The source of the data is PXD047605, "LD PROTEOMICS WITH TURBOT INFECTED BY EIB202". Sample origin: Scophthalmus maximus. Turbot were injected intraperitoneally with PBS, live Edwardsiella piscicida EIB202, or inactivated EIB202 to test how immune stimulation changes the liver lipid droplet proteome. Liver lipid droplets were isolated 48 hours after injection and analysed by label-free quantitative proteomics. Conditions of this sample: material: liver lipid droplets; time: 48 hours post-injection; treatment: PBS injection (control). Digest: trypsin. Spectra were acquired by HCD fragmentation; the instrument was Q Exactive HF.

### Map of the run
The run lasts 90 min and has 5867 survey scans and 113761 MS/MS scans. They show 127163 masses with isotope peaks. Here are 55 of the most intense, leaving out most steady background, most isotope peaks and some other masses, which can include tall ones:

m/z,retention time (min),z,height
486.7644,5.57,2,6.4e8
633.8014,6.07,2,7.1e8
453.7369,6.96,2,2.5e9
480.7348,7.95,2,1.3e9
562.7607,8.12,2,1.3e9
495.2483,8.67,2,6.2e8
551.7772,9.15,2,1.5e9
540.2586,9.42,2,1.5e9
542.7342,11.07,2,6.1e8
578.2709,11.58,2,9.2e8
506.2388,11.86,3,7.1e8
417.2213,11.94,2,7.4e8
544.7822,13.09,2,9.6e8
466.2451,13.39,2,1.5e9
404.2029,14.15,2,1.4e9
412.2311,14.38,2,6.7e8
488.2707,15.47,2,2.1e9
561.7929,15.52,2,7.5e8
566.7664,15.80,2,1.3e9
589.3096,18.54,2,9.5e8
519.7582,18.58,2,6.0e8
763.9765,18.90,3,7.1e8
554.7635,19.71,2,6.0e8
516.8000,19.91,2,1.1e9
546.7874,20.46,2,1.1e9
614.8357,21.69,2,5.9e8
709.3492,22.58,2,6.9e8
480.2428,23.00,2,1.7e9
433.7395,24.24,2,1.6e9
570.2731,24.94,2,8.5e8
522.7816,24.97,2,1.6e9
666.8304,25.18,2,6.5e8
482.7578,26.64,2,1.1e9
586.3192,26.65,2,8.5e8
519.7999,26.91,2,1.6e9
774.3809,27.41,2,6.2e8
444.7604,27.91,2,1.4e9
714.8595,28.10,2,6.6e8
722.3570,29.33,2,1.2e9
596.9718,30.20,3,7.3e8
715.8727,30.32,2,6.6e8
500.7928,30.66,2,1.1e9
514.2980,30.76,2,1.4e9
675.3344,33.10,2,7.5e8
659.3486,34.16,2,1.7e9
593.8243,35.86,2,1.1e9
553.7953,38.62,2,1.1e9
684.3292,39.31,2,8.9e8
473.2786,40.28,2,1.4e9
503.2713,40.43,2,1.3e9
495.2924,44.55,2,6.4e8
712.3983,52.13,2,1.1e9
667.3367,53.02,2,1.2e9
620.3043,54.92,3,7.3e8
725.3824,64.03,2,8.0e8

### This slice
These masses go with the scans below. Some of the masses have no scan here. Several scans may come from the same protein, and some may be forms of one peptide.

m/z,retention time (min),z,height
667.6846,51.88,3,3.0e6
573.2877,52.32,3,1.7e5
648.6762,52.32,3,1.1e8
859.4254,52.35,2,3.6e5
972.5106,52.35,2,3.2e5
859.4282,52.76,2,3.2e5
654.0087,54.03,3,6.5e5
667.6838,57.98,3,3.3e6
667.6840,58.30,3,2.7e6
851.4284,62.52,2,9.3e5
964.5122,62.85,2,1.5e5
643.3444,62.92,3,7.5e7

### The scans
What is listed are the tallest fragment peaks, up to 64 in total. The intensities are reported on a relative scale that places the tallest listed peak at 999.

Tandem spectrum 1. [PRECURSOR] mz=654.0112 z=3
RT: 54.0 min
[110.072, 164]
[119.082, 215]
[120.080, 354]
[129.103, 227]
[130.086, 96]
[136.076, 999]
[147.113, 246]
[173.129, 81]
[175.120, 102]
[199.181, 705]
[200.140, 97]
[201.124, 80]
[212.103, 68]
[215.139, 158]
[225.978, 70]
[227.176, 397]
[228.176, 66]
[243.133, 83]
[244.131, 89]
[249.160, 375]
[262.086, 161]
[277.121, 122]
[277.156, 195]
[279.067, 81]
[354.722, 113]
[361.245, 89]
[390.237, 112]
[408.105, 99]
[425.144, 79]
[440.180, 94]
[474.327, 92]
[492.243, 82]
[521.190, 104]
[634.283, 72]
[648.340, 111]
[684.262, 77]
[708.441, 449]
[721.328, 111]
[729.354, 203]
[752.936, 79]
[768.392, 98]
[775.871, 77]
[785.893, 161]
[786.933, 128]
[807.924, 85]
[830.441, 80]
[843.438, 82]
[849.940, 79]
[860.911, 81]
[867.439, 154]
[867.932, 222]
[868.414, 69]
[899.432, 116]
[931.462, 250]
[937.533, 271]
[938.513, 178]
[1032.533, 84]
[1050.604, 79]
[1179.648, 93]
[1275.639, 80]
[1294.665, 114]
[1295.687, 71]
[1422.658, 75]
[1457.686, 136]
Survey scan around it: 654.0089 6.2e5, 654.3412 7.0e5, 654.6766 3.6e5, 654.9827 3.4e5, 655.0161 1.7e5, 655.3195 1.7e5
Labelled peaks: 147.11 y_1, 361.25 y_3, 474.33 y_4, 708.44 y_6, 354.72 y_6++, 1050.60 y_9, 1179.65 y_10, 1294.67 y_11, 1457.69 y_12, 729.35 y_12++, 785.89 y_13++, 867.44 y_14++, 227.18 b_2, 390.24 b_3, 129.10 y_1-H2O, 130.09 y_1-NH3, 199.18 a_2, 648.34 precursor-NH3+++, 215.14 internal-LT, 243.13 internal-EI, 249.16 internal-LY-CO, 277.12 internal-LM[+31.9898], 277.16 internal-LY, 279.07 internal-M[+31.9898]D, 408.11 internal-M[+31.9898]DE, 521.19 internal-LM[+31.9898]DE, 110.07 immonium H, 136.08 immonium Y, 228.18 b_2 M+1
Possible peptides:
  ILYLM[+31.9898]DEINDPHLTIK	0.90
Source protein: Cytochrome c oxidase subunit 2 (COII, C7S7A9)

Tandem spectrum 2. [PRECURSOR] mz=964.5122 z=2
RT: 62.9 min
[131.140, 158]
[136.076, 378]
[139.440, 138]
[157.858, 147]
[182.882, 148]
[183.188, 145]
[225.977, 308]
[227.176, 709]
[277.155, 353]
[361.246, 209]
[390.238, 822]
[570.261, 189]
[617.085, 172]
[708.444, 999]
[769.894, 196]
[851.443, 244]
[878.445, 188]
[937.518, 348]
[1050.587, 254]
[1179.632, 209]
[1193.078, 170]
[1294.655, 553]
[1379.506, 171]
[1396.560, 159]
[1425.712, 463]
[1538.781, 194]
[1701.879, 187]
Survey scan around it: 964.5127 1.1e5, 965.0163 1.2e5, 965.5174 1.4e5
Relative to scan 1, this peptide measures about 32.00 Da lighter. Shared peaks include scan 1's b_2, b_3, y_3, y_6, y_9, y_10 and y_11. Shifted by that mass, divided by the ion's charge: that scan's y_12 to 1425.71, y_13++ to 769.89, y_14++ to 851.44.
Labelled peaks: 361.25 y_3, 708.44 y_6, 937.52 y_8, 1050.59 y_9, 1179.63 y_10, 1294.66 y_11, 1425.71 y_12, 1538.78 y_13, 769.89 y_13++, 1701.88 y_14, 851.44 y_14++, 227.18 b_2, 390.24 b_3, 878.45 b_7, 277.16 internal-LY, 136.08 immonium Y
Possible peptides:
  ILYLMDEINDPHLTIK	0.99
Source protein: Cytochrome c oxidase subunit 2 (COII, C7S7A9)

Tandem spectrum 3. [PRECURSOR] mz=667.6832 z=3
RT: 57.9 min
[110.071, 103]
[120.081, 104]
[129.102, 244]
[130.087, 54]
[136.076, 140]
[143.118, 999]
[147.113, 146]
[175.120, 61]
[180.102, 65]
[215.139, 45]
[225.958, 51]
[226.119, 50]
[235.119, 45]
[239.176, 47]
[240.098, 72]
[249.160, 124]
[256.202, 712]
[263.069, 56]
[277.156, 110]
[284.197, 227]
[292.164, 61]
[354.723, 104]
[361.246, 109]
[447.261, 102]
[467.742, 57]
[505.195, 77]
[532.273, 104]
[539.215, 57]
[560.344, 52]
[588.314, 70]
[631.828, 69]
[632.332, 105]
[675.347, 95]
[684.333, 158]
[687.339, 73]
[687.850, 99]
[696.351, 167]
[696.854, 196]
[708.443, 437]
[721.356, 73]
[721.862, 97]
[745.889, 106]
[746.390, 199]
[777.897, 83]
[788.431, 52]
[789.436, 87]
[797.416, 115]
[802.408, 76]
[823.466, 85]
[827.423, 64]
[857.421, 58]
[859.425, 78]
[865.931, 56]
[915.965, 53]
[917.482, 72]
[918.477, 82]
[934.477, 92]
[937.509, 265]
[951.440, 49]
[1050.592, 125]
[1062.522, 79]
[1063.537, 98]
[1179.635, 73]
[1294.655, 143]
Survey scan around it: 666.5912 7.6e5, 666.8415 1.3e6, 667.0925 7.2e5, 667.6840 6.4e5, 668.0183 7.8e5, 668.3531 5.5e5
Against scan 2, the neutral mass is about 73.02 Da heavier. The peaks in common include scan 2's y_3, y_6, y_8, y_9, y_10 and y_11.
Labelled peaks: 147.11 y_1, 361.25 y_3, 708.44 y_6, 354.72 y_6++, 823.47 y_7, 937.51 y_8, 1050.59 y_9, 1179.64 y_10, 1294.66 y_11, 721.36 y_12++, 777.90 y_13++, 859.43 y_14++, 915.97 y_15++, 284.20 b_2, 447.26 b_3, 560.34 b_4, 951.44 b_7, 129.10 y_1-H2O, 130.09 y_1-NH3, 827.42 y_14-CH4SO++, 143.12 a_1, 256.20 a_2, 215.14 internal-LT, 235.12 internal-PH, 249.16 internal-LY-CO, 263.07 internal-M[+15.9949]D, 277.16 internal-LY, 505.20 internal-LM[+15.9949]DE, 539.22 internal-YLM[+15.9949]D, 110.07 immonium H, 136.08 immonium Y, 721.86 y_12++ M+1
Possible peptides:
  [+57.0215]-ILYLM[+15.9949]DEINDPHLTIK	0.85
Source protein: Cytochrome c oxidase subunit 2 (COII, C7S7A9)

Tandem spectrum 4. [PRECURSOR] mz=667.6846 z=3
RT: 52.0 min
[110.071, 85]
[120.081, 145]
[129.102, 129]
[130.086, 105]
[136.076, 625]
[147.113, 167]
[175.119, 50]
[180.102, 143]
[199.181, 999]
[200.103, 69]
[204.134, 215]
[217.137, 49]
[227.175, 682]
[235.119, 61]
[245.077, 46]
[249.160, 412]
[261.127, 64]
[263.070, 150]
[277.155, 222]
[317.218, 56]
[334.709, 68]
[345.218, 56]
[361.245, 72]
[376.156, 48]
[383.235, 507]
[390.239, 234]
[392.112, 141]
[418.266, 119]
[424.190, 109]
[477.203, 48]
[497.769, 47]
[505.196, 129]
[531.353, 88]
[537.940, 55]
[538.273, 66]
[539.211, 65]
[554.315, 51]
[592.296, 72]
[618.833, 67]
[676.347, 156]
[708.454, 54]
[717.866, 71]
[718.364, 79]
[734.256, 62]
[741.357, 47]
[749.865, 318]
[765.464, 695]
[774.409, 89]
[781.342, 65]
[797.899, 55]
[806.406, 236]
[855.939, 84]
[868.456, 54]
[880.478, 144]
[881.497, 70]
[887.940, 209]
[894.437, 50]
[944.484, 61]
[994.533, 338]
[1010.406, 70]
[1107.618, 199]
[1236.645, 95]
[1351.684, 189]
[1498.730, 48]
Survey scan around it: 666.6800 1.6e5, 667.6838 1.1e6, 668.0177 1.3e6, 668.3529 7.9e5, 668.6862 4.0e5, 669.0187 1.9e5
Labelled peaks: -
Possible peptides: no peptide assigned

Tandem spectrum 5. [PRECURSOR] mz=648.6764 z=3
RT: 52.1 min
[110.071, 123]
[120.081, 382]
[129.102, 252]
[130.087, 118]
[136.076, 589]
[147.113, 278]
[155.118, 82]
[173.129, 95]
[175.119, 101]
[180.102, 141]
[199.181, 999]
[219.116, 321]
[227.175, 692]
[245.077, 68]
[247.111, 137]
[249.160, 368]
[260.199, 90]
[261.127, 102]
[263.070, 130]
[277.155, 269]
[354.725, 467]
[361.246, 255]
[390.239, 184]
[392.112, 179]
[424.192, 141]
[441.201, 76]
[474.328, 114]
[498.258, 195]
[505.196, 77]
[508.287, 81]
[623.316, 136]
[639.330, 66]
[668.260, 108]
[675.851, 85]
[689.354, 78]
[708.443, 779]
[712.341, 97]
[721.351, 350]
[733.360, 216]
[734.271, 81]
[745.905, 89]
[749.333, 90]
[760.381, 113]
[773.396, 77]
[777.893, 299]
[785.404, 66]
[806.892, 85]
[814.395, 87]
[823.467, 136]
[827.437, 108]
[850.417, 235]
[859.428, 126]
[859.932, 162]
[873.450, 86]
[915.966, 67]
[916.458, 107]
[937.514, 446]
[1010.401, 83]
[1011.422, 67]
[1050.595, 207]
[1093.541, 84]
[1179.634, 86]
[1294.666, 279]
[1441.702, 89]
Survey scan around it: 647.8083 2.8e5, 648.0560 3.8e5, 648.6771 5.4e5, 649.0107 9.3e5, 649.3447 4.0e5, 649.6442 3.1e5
Against scan 3, this peptide measures about 57.02 Da lighter. Shared peaks include that scan's y_8, y_9, y_10, y_11, y_12++, y_13++, y_14++ and y_15++. Shifted by that mass: that scan's b_2 to 227.18, b_3 to 390.24.
Labelled peaks: 147.11 y_1, 260.20 y_2, 361.25 y_3, 474.33 y_4, 708.44 y_6, 354.73 y_6++, 823.47 y_7, 937.51 y_8, 1050.60 y_9, 1179.63 y_10, 1294.67 y_11, 1441.70 y_12, 721.35 y_12++, 777.89 y_13++, 859.43 y_14++, 915.97 y_15++, 227.18 b_2, 390.24 b_3, 129.10 y_1-H2O, 130.09 y_1-NH3, 639.33 y_11-NH3++, 689.35 y_12-CH4SO++, 712.34 y_12-H2O++, 850.42 y_14-H2O++, 199.18 a_2, 245.08 internal-DE, 249.16 internal-LY-CO, 261.13 internal-LM[+15.9949], 263.07 internal-M[+15.9949]D, 277.16 internal-LY, 392.11 internal-M[+15.9949]DE, 424.19 internal-YLM[+15.9949], 505.20 internal-LM[+15.9949]DE, 110.07 immonium H, 136.08 immonium Y, 859.93 y_14++ M+1
Possible peptides:
  ILYLM[+15.9949]DEINDPHLTIK	0.99
Source protein: Cytochrome c oxidase subunit 2 (COII, C7S7A9)

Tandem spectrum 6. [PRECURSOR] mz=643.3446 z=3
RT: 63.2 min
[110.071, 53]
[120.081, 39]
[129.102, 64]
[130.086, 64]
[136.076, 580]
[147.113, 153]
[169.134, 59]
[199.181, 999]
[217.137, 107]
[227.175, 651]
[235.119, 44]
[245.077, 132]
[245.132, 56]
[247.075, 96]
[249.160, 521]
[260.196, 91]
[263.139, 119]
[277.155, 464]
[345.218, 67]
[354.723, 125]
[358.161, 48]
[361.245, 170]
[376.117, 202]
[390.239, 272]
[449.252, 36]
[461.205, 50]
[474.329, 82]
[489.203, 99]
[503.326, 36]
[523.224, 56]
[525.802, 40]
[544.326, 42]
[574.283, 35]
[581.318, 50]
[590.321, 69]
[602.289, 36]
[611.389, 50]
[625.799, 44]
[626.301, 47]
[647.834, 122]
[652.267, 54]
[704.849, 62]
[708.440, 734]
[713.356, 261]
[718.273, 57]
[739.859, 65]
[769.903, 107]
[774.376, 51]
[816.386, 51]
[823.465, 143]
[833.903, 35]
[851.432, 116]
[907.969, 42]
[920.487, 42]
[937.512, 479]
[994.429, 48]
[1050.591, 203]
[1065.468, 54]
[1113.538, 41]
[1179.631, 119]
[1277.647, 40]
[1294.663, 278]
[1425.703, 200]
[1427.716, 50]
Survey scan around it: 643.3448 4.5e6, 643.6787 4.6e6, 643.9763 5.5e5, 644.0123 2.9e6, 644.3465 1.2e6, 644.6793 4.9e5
Same neutral mass as scan 2, at another charge and at about the same time. Recurring here: scan 2's y_6, y_8, y_9, y_10, y_11, y_12, y_13++ and y_14++.
Labelled peaks: 147.11 y_1, 260.20 y_2, 361.25 y_3, 474.33 y_4, 611.39 y_5, 708.44 y_6, 354.72 y_6++, 823.47 y_7, 937.51 y_8, 1050.59 y_9, 525.80 y_9++, 1179.63 y_10, 590.32 y_10++, 1294.66 y_11, 647.83 y_11++, 1425.70 y_12, 713.36 y_12++, 769.90 y_13++, 851.43 y_14++, 907.97 y_15++, 227.18 b_2, 390.24 b_3, 503.33 b_4, 129.10 y_1-H2O, 130.09 y_1-NH3, 920.49 y_8-NH3, 581.32 y_10-H2O++, 1277.65 y_11-NH3, 704.85 y_12-NH3++, 199.18 a_2, 217.14 internal-LM-CO, 235.12 internal-PH, 245.08 internal-DE, 245.13 internal-LM, 247.08 internal-MD, 249.16 internal-LY-CO, 277.16 internal-LY, 358.16 internal-DEI, 376.12 internal-MDE, 449.25 internal-PHLT, 489.20 internal-LMDE, 523.22 internal-YLMD, 110.07 immonium H, 136.08 immonium Y
Possible peptides:
  ILYLMDEINDPHLTIK	0.99
Source protein: Cytochrome c oxidase subunit 2 (COII, C7S7A9)

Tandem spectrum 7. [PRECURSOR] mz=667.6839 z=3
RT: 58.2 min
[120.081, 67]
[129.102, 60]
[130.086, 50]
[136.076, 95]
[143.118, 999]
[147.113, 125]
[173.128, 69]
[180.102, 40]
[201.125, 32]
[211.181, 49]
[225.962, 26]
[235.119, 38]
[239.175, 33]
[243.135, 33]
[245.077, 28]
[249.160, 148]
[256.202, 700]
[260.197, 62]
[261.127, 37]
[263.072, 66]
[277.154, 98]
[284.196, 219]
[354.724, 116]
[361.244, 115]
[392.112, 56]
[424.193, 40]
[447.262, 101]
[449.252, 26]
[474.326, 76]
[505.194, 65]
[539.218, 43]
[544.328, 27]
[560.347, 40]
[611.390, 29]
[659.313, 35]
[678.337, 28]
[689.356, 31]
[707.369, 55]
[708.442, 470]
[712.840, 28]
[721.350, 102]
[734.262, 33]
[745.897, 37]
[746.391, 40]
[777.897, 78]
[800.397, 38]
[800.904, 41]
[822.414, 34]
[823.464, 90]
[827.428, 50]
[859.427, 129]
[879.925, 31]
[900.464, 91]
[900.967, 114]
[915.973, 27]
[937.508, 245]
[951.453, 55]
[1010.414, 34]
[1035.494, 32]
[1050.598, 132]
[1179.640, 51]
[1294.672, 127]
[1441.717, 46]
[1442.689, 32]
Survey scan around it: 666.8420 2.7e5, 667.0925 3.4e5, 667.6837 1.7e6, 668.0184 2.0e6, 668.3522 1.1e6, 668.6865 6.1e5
The same precursor as scan 3 and at about the same time. Recurring here: scan 3's y_8, y_9, y_10, y_11, y_12++, y_13++, y_14++ and y_15++.
Labelled peaks: 147.11 y_1, 260.20 y_2, 361.24 y_3, 474.33 y_4, 611.39 y_5, 708.44 y_6, 354.72 y_6++, 823.46 y_7, 937.51 y_8, 1050.60 y_9, 1179.64 y_10, 1294.67 y_11, 1441.72 y_12, 721.35 y_12++, 777.90 y_13++, 859.43 y_14++, 915.97 y_15++, 284.20 b_2, 447.26 b_3, 560.35 b_4, 822.41 b_6, 951.45 b_7, 129.10 y_1-H2O, 130.09 y_1-NH3, 689.36 y_12-CH4SO++, 712.84 y_12-NH3++, 745.90 y_13-CH4SO++, 827.43 y_14-CH4SO++, 143.12 a_1, 256.20 a_2, 235.12 internal-PH, 243.14 internal-EI, 245.08 internal-DE, 249.16 internal-LY-CO, 261.13 internal-LM[+15.9949], 263.07 internal-M[+15.9949]D, 277.15 internal-LY, 392.11 internal-M[+15.9949]DE, 424.19 internal-YLM[+15.9949], 449.25 internal-PHLT, 505.19 internal-LM[+15.9949]DE, 539.22 internal-YLM[+15.9949]D, 136.08 immonium Y
Possible peptides:
  [+57.0215]-ILYLM[+15.9949]DEINDPHLTIK	0.85
Source protein: Cytochrome c oxidase subunit 2 (COII, C7S7A9)

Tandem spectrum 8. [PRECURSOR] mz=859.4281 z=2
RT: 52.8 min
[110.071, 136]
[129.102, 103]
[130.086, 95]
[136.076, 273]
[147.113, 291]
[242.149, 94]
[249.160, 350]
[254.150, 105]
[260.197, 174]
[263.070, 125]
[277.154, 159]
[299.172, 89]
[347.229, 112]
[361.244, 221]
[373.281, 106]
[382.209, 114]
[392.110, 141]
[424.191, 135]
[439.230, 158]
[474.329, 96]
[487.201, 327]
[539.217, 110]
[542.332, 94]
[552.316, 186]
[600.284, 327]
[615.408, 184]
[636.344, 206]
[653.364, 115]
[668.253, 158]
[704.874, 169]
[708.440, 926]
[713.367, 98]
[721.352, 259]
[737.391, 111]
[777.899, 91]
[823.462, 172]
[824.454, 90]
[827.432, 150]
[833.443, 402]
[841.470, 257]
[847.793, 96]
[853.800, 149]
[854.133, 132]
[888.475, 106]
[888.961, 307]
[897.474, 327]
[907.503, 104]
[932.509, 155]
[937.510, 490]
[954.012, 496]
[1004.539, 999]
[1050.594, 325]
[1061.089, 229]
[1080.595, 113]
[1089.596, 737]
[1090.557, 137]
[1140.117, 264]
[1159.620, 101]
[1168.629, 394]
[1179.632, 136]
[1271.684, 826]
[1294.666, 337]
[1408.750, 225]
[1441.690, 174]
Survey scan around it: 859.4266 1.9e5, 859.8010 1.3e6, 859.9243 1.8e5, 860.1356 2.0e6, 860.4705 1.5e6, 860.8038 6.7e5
Against scan 5, this peptide measures about 226.17 Da lighter. Shared peaks include that scan's y_7, y_8, y_9, y_10, y_11, y_12, y_12++ and y_13++.
Labelled peaks: 147.11 y_1, 260.20 y_2, 361.24 y_3, 474.33 y_4, 708.44 y_6, 823.46 y_7, 937.51 y_8, 1050.59 y_9, 1179.63 y_10, 1294.67 y_11, 1441.69 y_12, 721.35 y_12++, 777.90 y_13++, 277.15 b_2, 424.19 b_3, 539.22 b_4, 668.25 b_5, 129.10 y_1-H2O, 130.09 y_1-NH3, 249.16 a_2, 827.43 precursor-CH4SO++, 392.11 internal-M[+15.9949]DE, 110.07 immonium H, 136.08 immonium Y
Possible peptides:
  YLM[+15.9949]DEINDPHLTIK	0.99
Source protein: Cytochrome c oxidase subunit 2 (COII, C7S7A9)

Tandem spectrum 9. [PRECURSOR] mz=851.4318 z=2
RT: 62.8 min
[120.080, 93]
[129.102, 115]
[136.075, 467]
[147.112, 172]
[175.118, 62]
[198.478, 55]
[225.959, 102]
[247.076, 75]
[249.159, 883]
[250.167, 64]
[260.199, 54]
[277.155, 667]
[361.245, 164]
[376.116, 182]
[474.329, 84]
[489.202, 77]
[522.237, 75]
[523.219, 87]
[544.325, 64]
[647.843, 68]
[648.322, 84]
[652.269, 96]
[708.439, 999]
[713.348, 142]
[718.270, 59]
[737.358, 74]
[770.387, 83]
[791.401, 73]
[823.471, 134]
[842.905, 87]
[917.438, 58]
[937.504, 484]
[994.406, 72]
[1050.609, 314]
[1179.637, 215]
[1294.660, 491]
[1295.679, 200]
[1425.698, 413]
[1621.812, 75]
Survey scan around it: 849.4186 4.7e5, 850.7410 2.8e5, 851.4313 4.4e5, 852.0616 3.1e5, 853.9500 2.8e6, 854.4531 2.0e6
Against scan 8, the neutral mass is about 15.99 Da lighter. Recurring here: that scan's y_3, y_4, y_6, y_7, y_8, y_9, y_10 and y_11. Moved by the same mass, divided by the ion's charge: scan 8's b_4 to 523.22, b_5 to 652.27, y_12 to 1425.70, y_12++ to 713.35.
Labelled peaks: 147.11 y_1, 260.20 y_2, 361.25 y_3, 474.33 y_4, 708.44 y_6, 823.47 y_7, 937.50 y_8, 1050.61 y_9, 1179.64 y_10, 1294.66 y_11, 647.84 y_11++, 1425.70 y_12, 713.35 y_12++, 277.16 b_2, 523.22 b_4, 652.27 b_5, 994.41 b_8, 129.10 y_1-H2O, 249.16 a_2, 842.91 precursor-NH3++, 247.08 internal-MD, 376.12 internal-MDE, 489.20 internal-LMDE, 136.08 immonium Y
Possible peptides:
  YLMDEINDPHLTIK	0.99
Source protein: Cytochrome c oxidase subunit 2 (COII, C7S7A9)

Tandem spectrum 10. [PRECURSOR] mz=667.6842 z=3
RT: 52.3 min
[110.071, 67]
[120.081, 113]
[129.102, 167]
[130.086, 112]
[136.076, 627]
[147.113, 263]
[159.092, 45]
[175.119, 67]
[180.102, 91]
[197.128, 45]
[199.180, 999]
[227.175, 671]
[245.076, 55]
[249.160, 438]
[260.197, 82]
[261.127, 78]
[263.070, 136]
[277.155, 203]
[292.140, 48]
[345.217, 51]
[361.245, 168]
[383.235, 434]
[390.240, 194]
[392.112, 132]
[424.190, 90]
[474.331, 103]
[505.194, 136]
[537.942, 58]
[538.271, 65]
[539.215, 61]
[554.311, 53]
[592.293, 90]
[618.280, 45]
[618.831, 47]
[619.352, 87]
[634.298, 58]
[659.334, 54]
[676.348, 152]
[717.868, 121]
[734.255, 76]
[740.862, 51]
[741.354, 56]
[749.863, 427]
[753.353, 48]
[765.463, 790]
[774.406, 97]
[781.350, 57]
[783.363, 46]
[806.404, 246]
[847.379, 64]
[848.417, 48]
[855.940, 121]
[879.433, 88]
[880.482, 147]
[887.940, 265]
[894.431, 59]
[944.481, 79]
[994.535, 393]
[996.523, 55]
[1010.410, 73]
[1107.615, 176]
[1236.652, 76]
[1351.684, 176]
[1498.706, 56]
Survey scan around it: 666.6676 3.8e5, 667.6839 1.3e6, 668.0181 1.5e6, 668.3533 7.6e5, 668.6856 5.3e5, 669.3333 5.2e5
The same precursor as scan 7, but 6 min earlier. A modification may sit on another residue here, which would move the fragments between the two sites. The peaks in common include scan 7's y_1, y_2, y_3 and y_4.
Labelled peaks: 147.11 y_1, 260.20 y_2, 361.25 y_3, 474.33 y_4, 765.46 y_6, 383.24 y_6++, 880.48 y_7, 994.54 y_8, 1107.62 y_9, 554.31 y_9++, 1236.65 y_10, 618.83 y_10++, 1351.68 y_11, 676.35 y_11++, 1498.71 y_12, 749.86 y_12++, 806.40 y_13++, 537.94 y_13+++, 887.94 y_14++, 592.29 y_14+++, 944.48 y_15++, 227.18 b_2, 390.24 b_3, 894.43 b_7, 129.10 y_1-H2O, 130.09 y_1-NH3, 717.87 y_12-CH4SO++, 740.86 y_12-H2O++, 741.35 y_12-NH3++, 774.41 y_13-CH4SO++, 855.94 y_14-CH4SO++, 879.43 y_14-NH3++, 199.18 a_2, 245.08 internal-DE, 249.16 internal-LY-CO, 261.13 internal-LM[+15.9949], 263.07 internal-M[+15.9949]D, 277.16 internal-LY, 292.14 internal-PH[+57.0215], 392.11 internal-M[+15.9949]DE, 424.19 internal-YLM[+15.9949], 505.19 internal-LM[+15.9949]DE, 539.22 internal-YLM[+15.9949]D, 619.35 internal-PH[+57.0215]LTI, 110.07 immonium H, 136.08 immonium Y
Possible peptides:
  ILYLM[+15.9949]DEINDPH[+57.0215]LTIK	0.75
Source protein: Cytochrome c oxidase subunit 2 (COII, C7S7A9), if the peptide is right

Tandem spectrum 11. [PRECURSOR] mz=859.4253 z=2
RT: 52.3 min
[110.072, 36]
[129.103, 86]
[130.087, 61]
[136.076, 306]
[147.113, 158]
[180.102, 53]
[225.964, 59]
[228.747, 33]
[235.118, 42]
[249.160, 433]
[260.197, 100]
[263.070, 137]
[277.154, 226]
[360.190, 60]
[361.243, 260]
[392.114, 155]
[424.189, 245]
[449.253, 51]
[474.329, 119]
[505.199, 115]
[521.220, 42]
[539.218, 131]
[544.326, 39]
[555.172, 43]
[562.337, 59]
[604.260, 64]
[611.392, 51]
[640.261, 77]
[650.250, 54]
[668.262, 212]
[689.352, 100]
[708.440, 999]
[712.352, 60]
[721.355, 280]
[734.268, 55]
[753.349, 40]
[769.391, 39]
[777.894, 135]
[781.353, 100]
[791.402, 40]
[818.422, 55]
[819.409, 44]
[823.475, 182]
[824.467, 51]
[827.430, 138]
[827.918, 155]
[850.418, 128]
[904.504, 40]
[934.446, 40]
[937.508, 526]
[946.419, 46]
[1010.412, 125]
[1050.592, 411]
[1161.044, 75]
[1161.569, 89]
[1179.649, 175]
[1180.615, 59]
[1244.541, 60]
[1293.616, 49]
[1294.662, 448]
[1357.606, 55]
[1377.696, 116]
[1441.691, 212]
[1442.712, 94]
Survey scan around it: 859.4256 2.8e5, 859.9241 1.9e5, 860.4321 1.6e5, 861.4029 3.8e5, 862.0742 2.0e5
Same precursor as scan 8 and at about the same time. The peaks in common include scan 8's y_7, y_8, y_9, y_10, y_11, y_12, y_12++ and y_13++.
Labelled peaks: 147.11 y_1, 260.20 y_2, 361.24 y_3, 474.33 y_4, 611.39 y_5, 708.44 y_6, 823.48 y_7, 937.51 y_8, 1050.59 y_9, 1179.65 y_10, 1294.66 y_11, 1441.69 y_12, 721.36 y_12++, 777.89 y_13++, 277.15 b_2, 424.19 b_3, 539.22 b_4, 668.26 b_5, 781.35 b_6, 1010.41 b_8, 1357.61 b_11, 129.10 y_1-H2O, 130.09 y_1-NH3, 1377.70 y_12-CH4SO, 689.35 y_12-CH4SO++, 712.35 y_12-H2O++, 769.39 y_13-NH3++, 360.19 b_3-CH4SO, 604.26 b_5-CH4SO, 650.25 b_5-H2O, 946.42 b_8-CH4SO, 1293.62 b_11-CH4SO, 249.16 a_2, 640.26 a_5, 753.35 a_6, 827.43 precursor-CH4SO++, 850.42 precursor-H2O++, 235.12 internal-PH, 263.07 internal-M[+15.9949]D, 392.11 internal-M[+15.9949]DE, 449.25 internal-PHLT, 505.20 internal-LM[+15.9949]DE, 562.34 internal-PHLTI, 110.07 immonium H, 136.08 immonium Y
Possible peptides:
  YLM[+15.9949]DEINDPHLTIK	0.99
Source protein: Cytochrome c oxidase subunit 2 (COII, C7S7A9)

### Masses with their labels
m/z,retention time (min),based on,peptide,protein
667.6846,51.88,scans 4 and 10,ILYLM[+15.9949]DEINDPH[+57.0215]LTIK (uncertain),"COII, if the peptide is right"
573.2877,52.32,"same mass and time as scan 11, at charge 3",YLM[+15.9949]DEINDPHLTIK,COII
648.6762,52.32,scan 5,ILYLM[+15.9949]DEINDPHLTIK,COII
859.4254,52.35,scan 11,YLM[+15.9949]DEINDPHLTIK,COII
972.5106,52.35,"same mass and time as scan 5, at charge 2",ILYLM[+15.9949]DEINDPHLTIK,COII
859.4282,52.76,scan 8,YLM[+15.9949]DEINDPHLTIK,COII
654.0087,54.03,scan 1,ILYLM[+31.9898]DEINDPHLTIK,COII
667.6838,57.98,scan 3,[+57.0215]-ILYLM[+15.9949]DEINDPHLTIK,COII
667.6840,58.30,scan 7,[+57.0215]-ILYLM[+15.9949]DEINDPHLTIK,COII
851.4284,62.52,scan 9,YLMDEINDPHLTIK,COII
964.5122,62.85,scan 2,ILYLMDEINDPHLTIK,COII
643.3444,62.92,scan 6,ILYLMDEINDPHLTIK,COII

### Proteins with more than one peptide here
- Scans 1, 2, 3, 5, 6, 7, 8, 9 and 11: 2 peptides of Cytochrome c oxidase subunit 2 (COII, C7S7A9). These scans cover residues 83-98 of its 230 residues. Scan 10 may belong here too.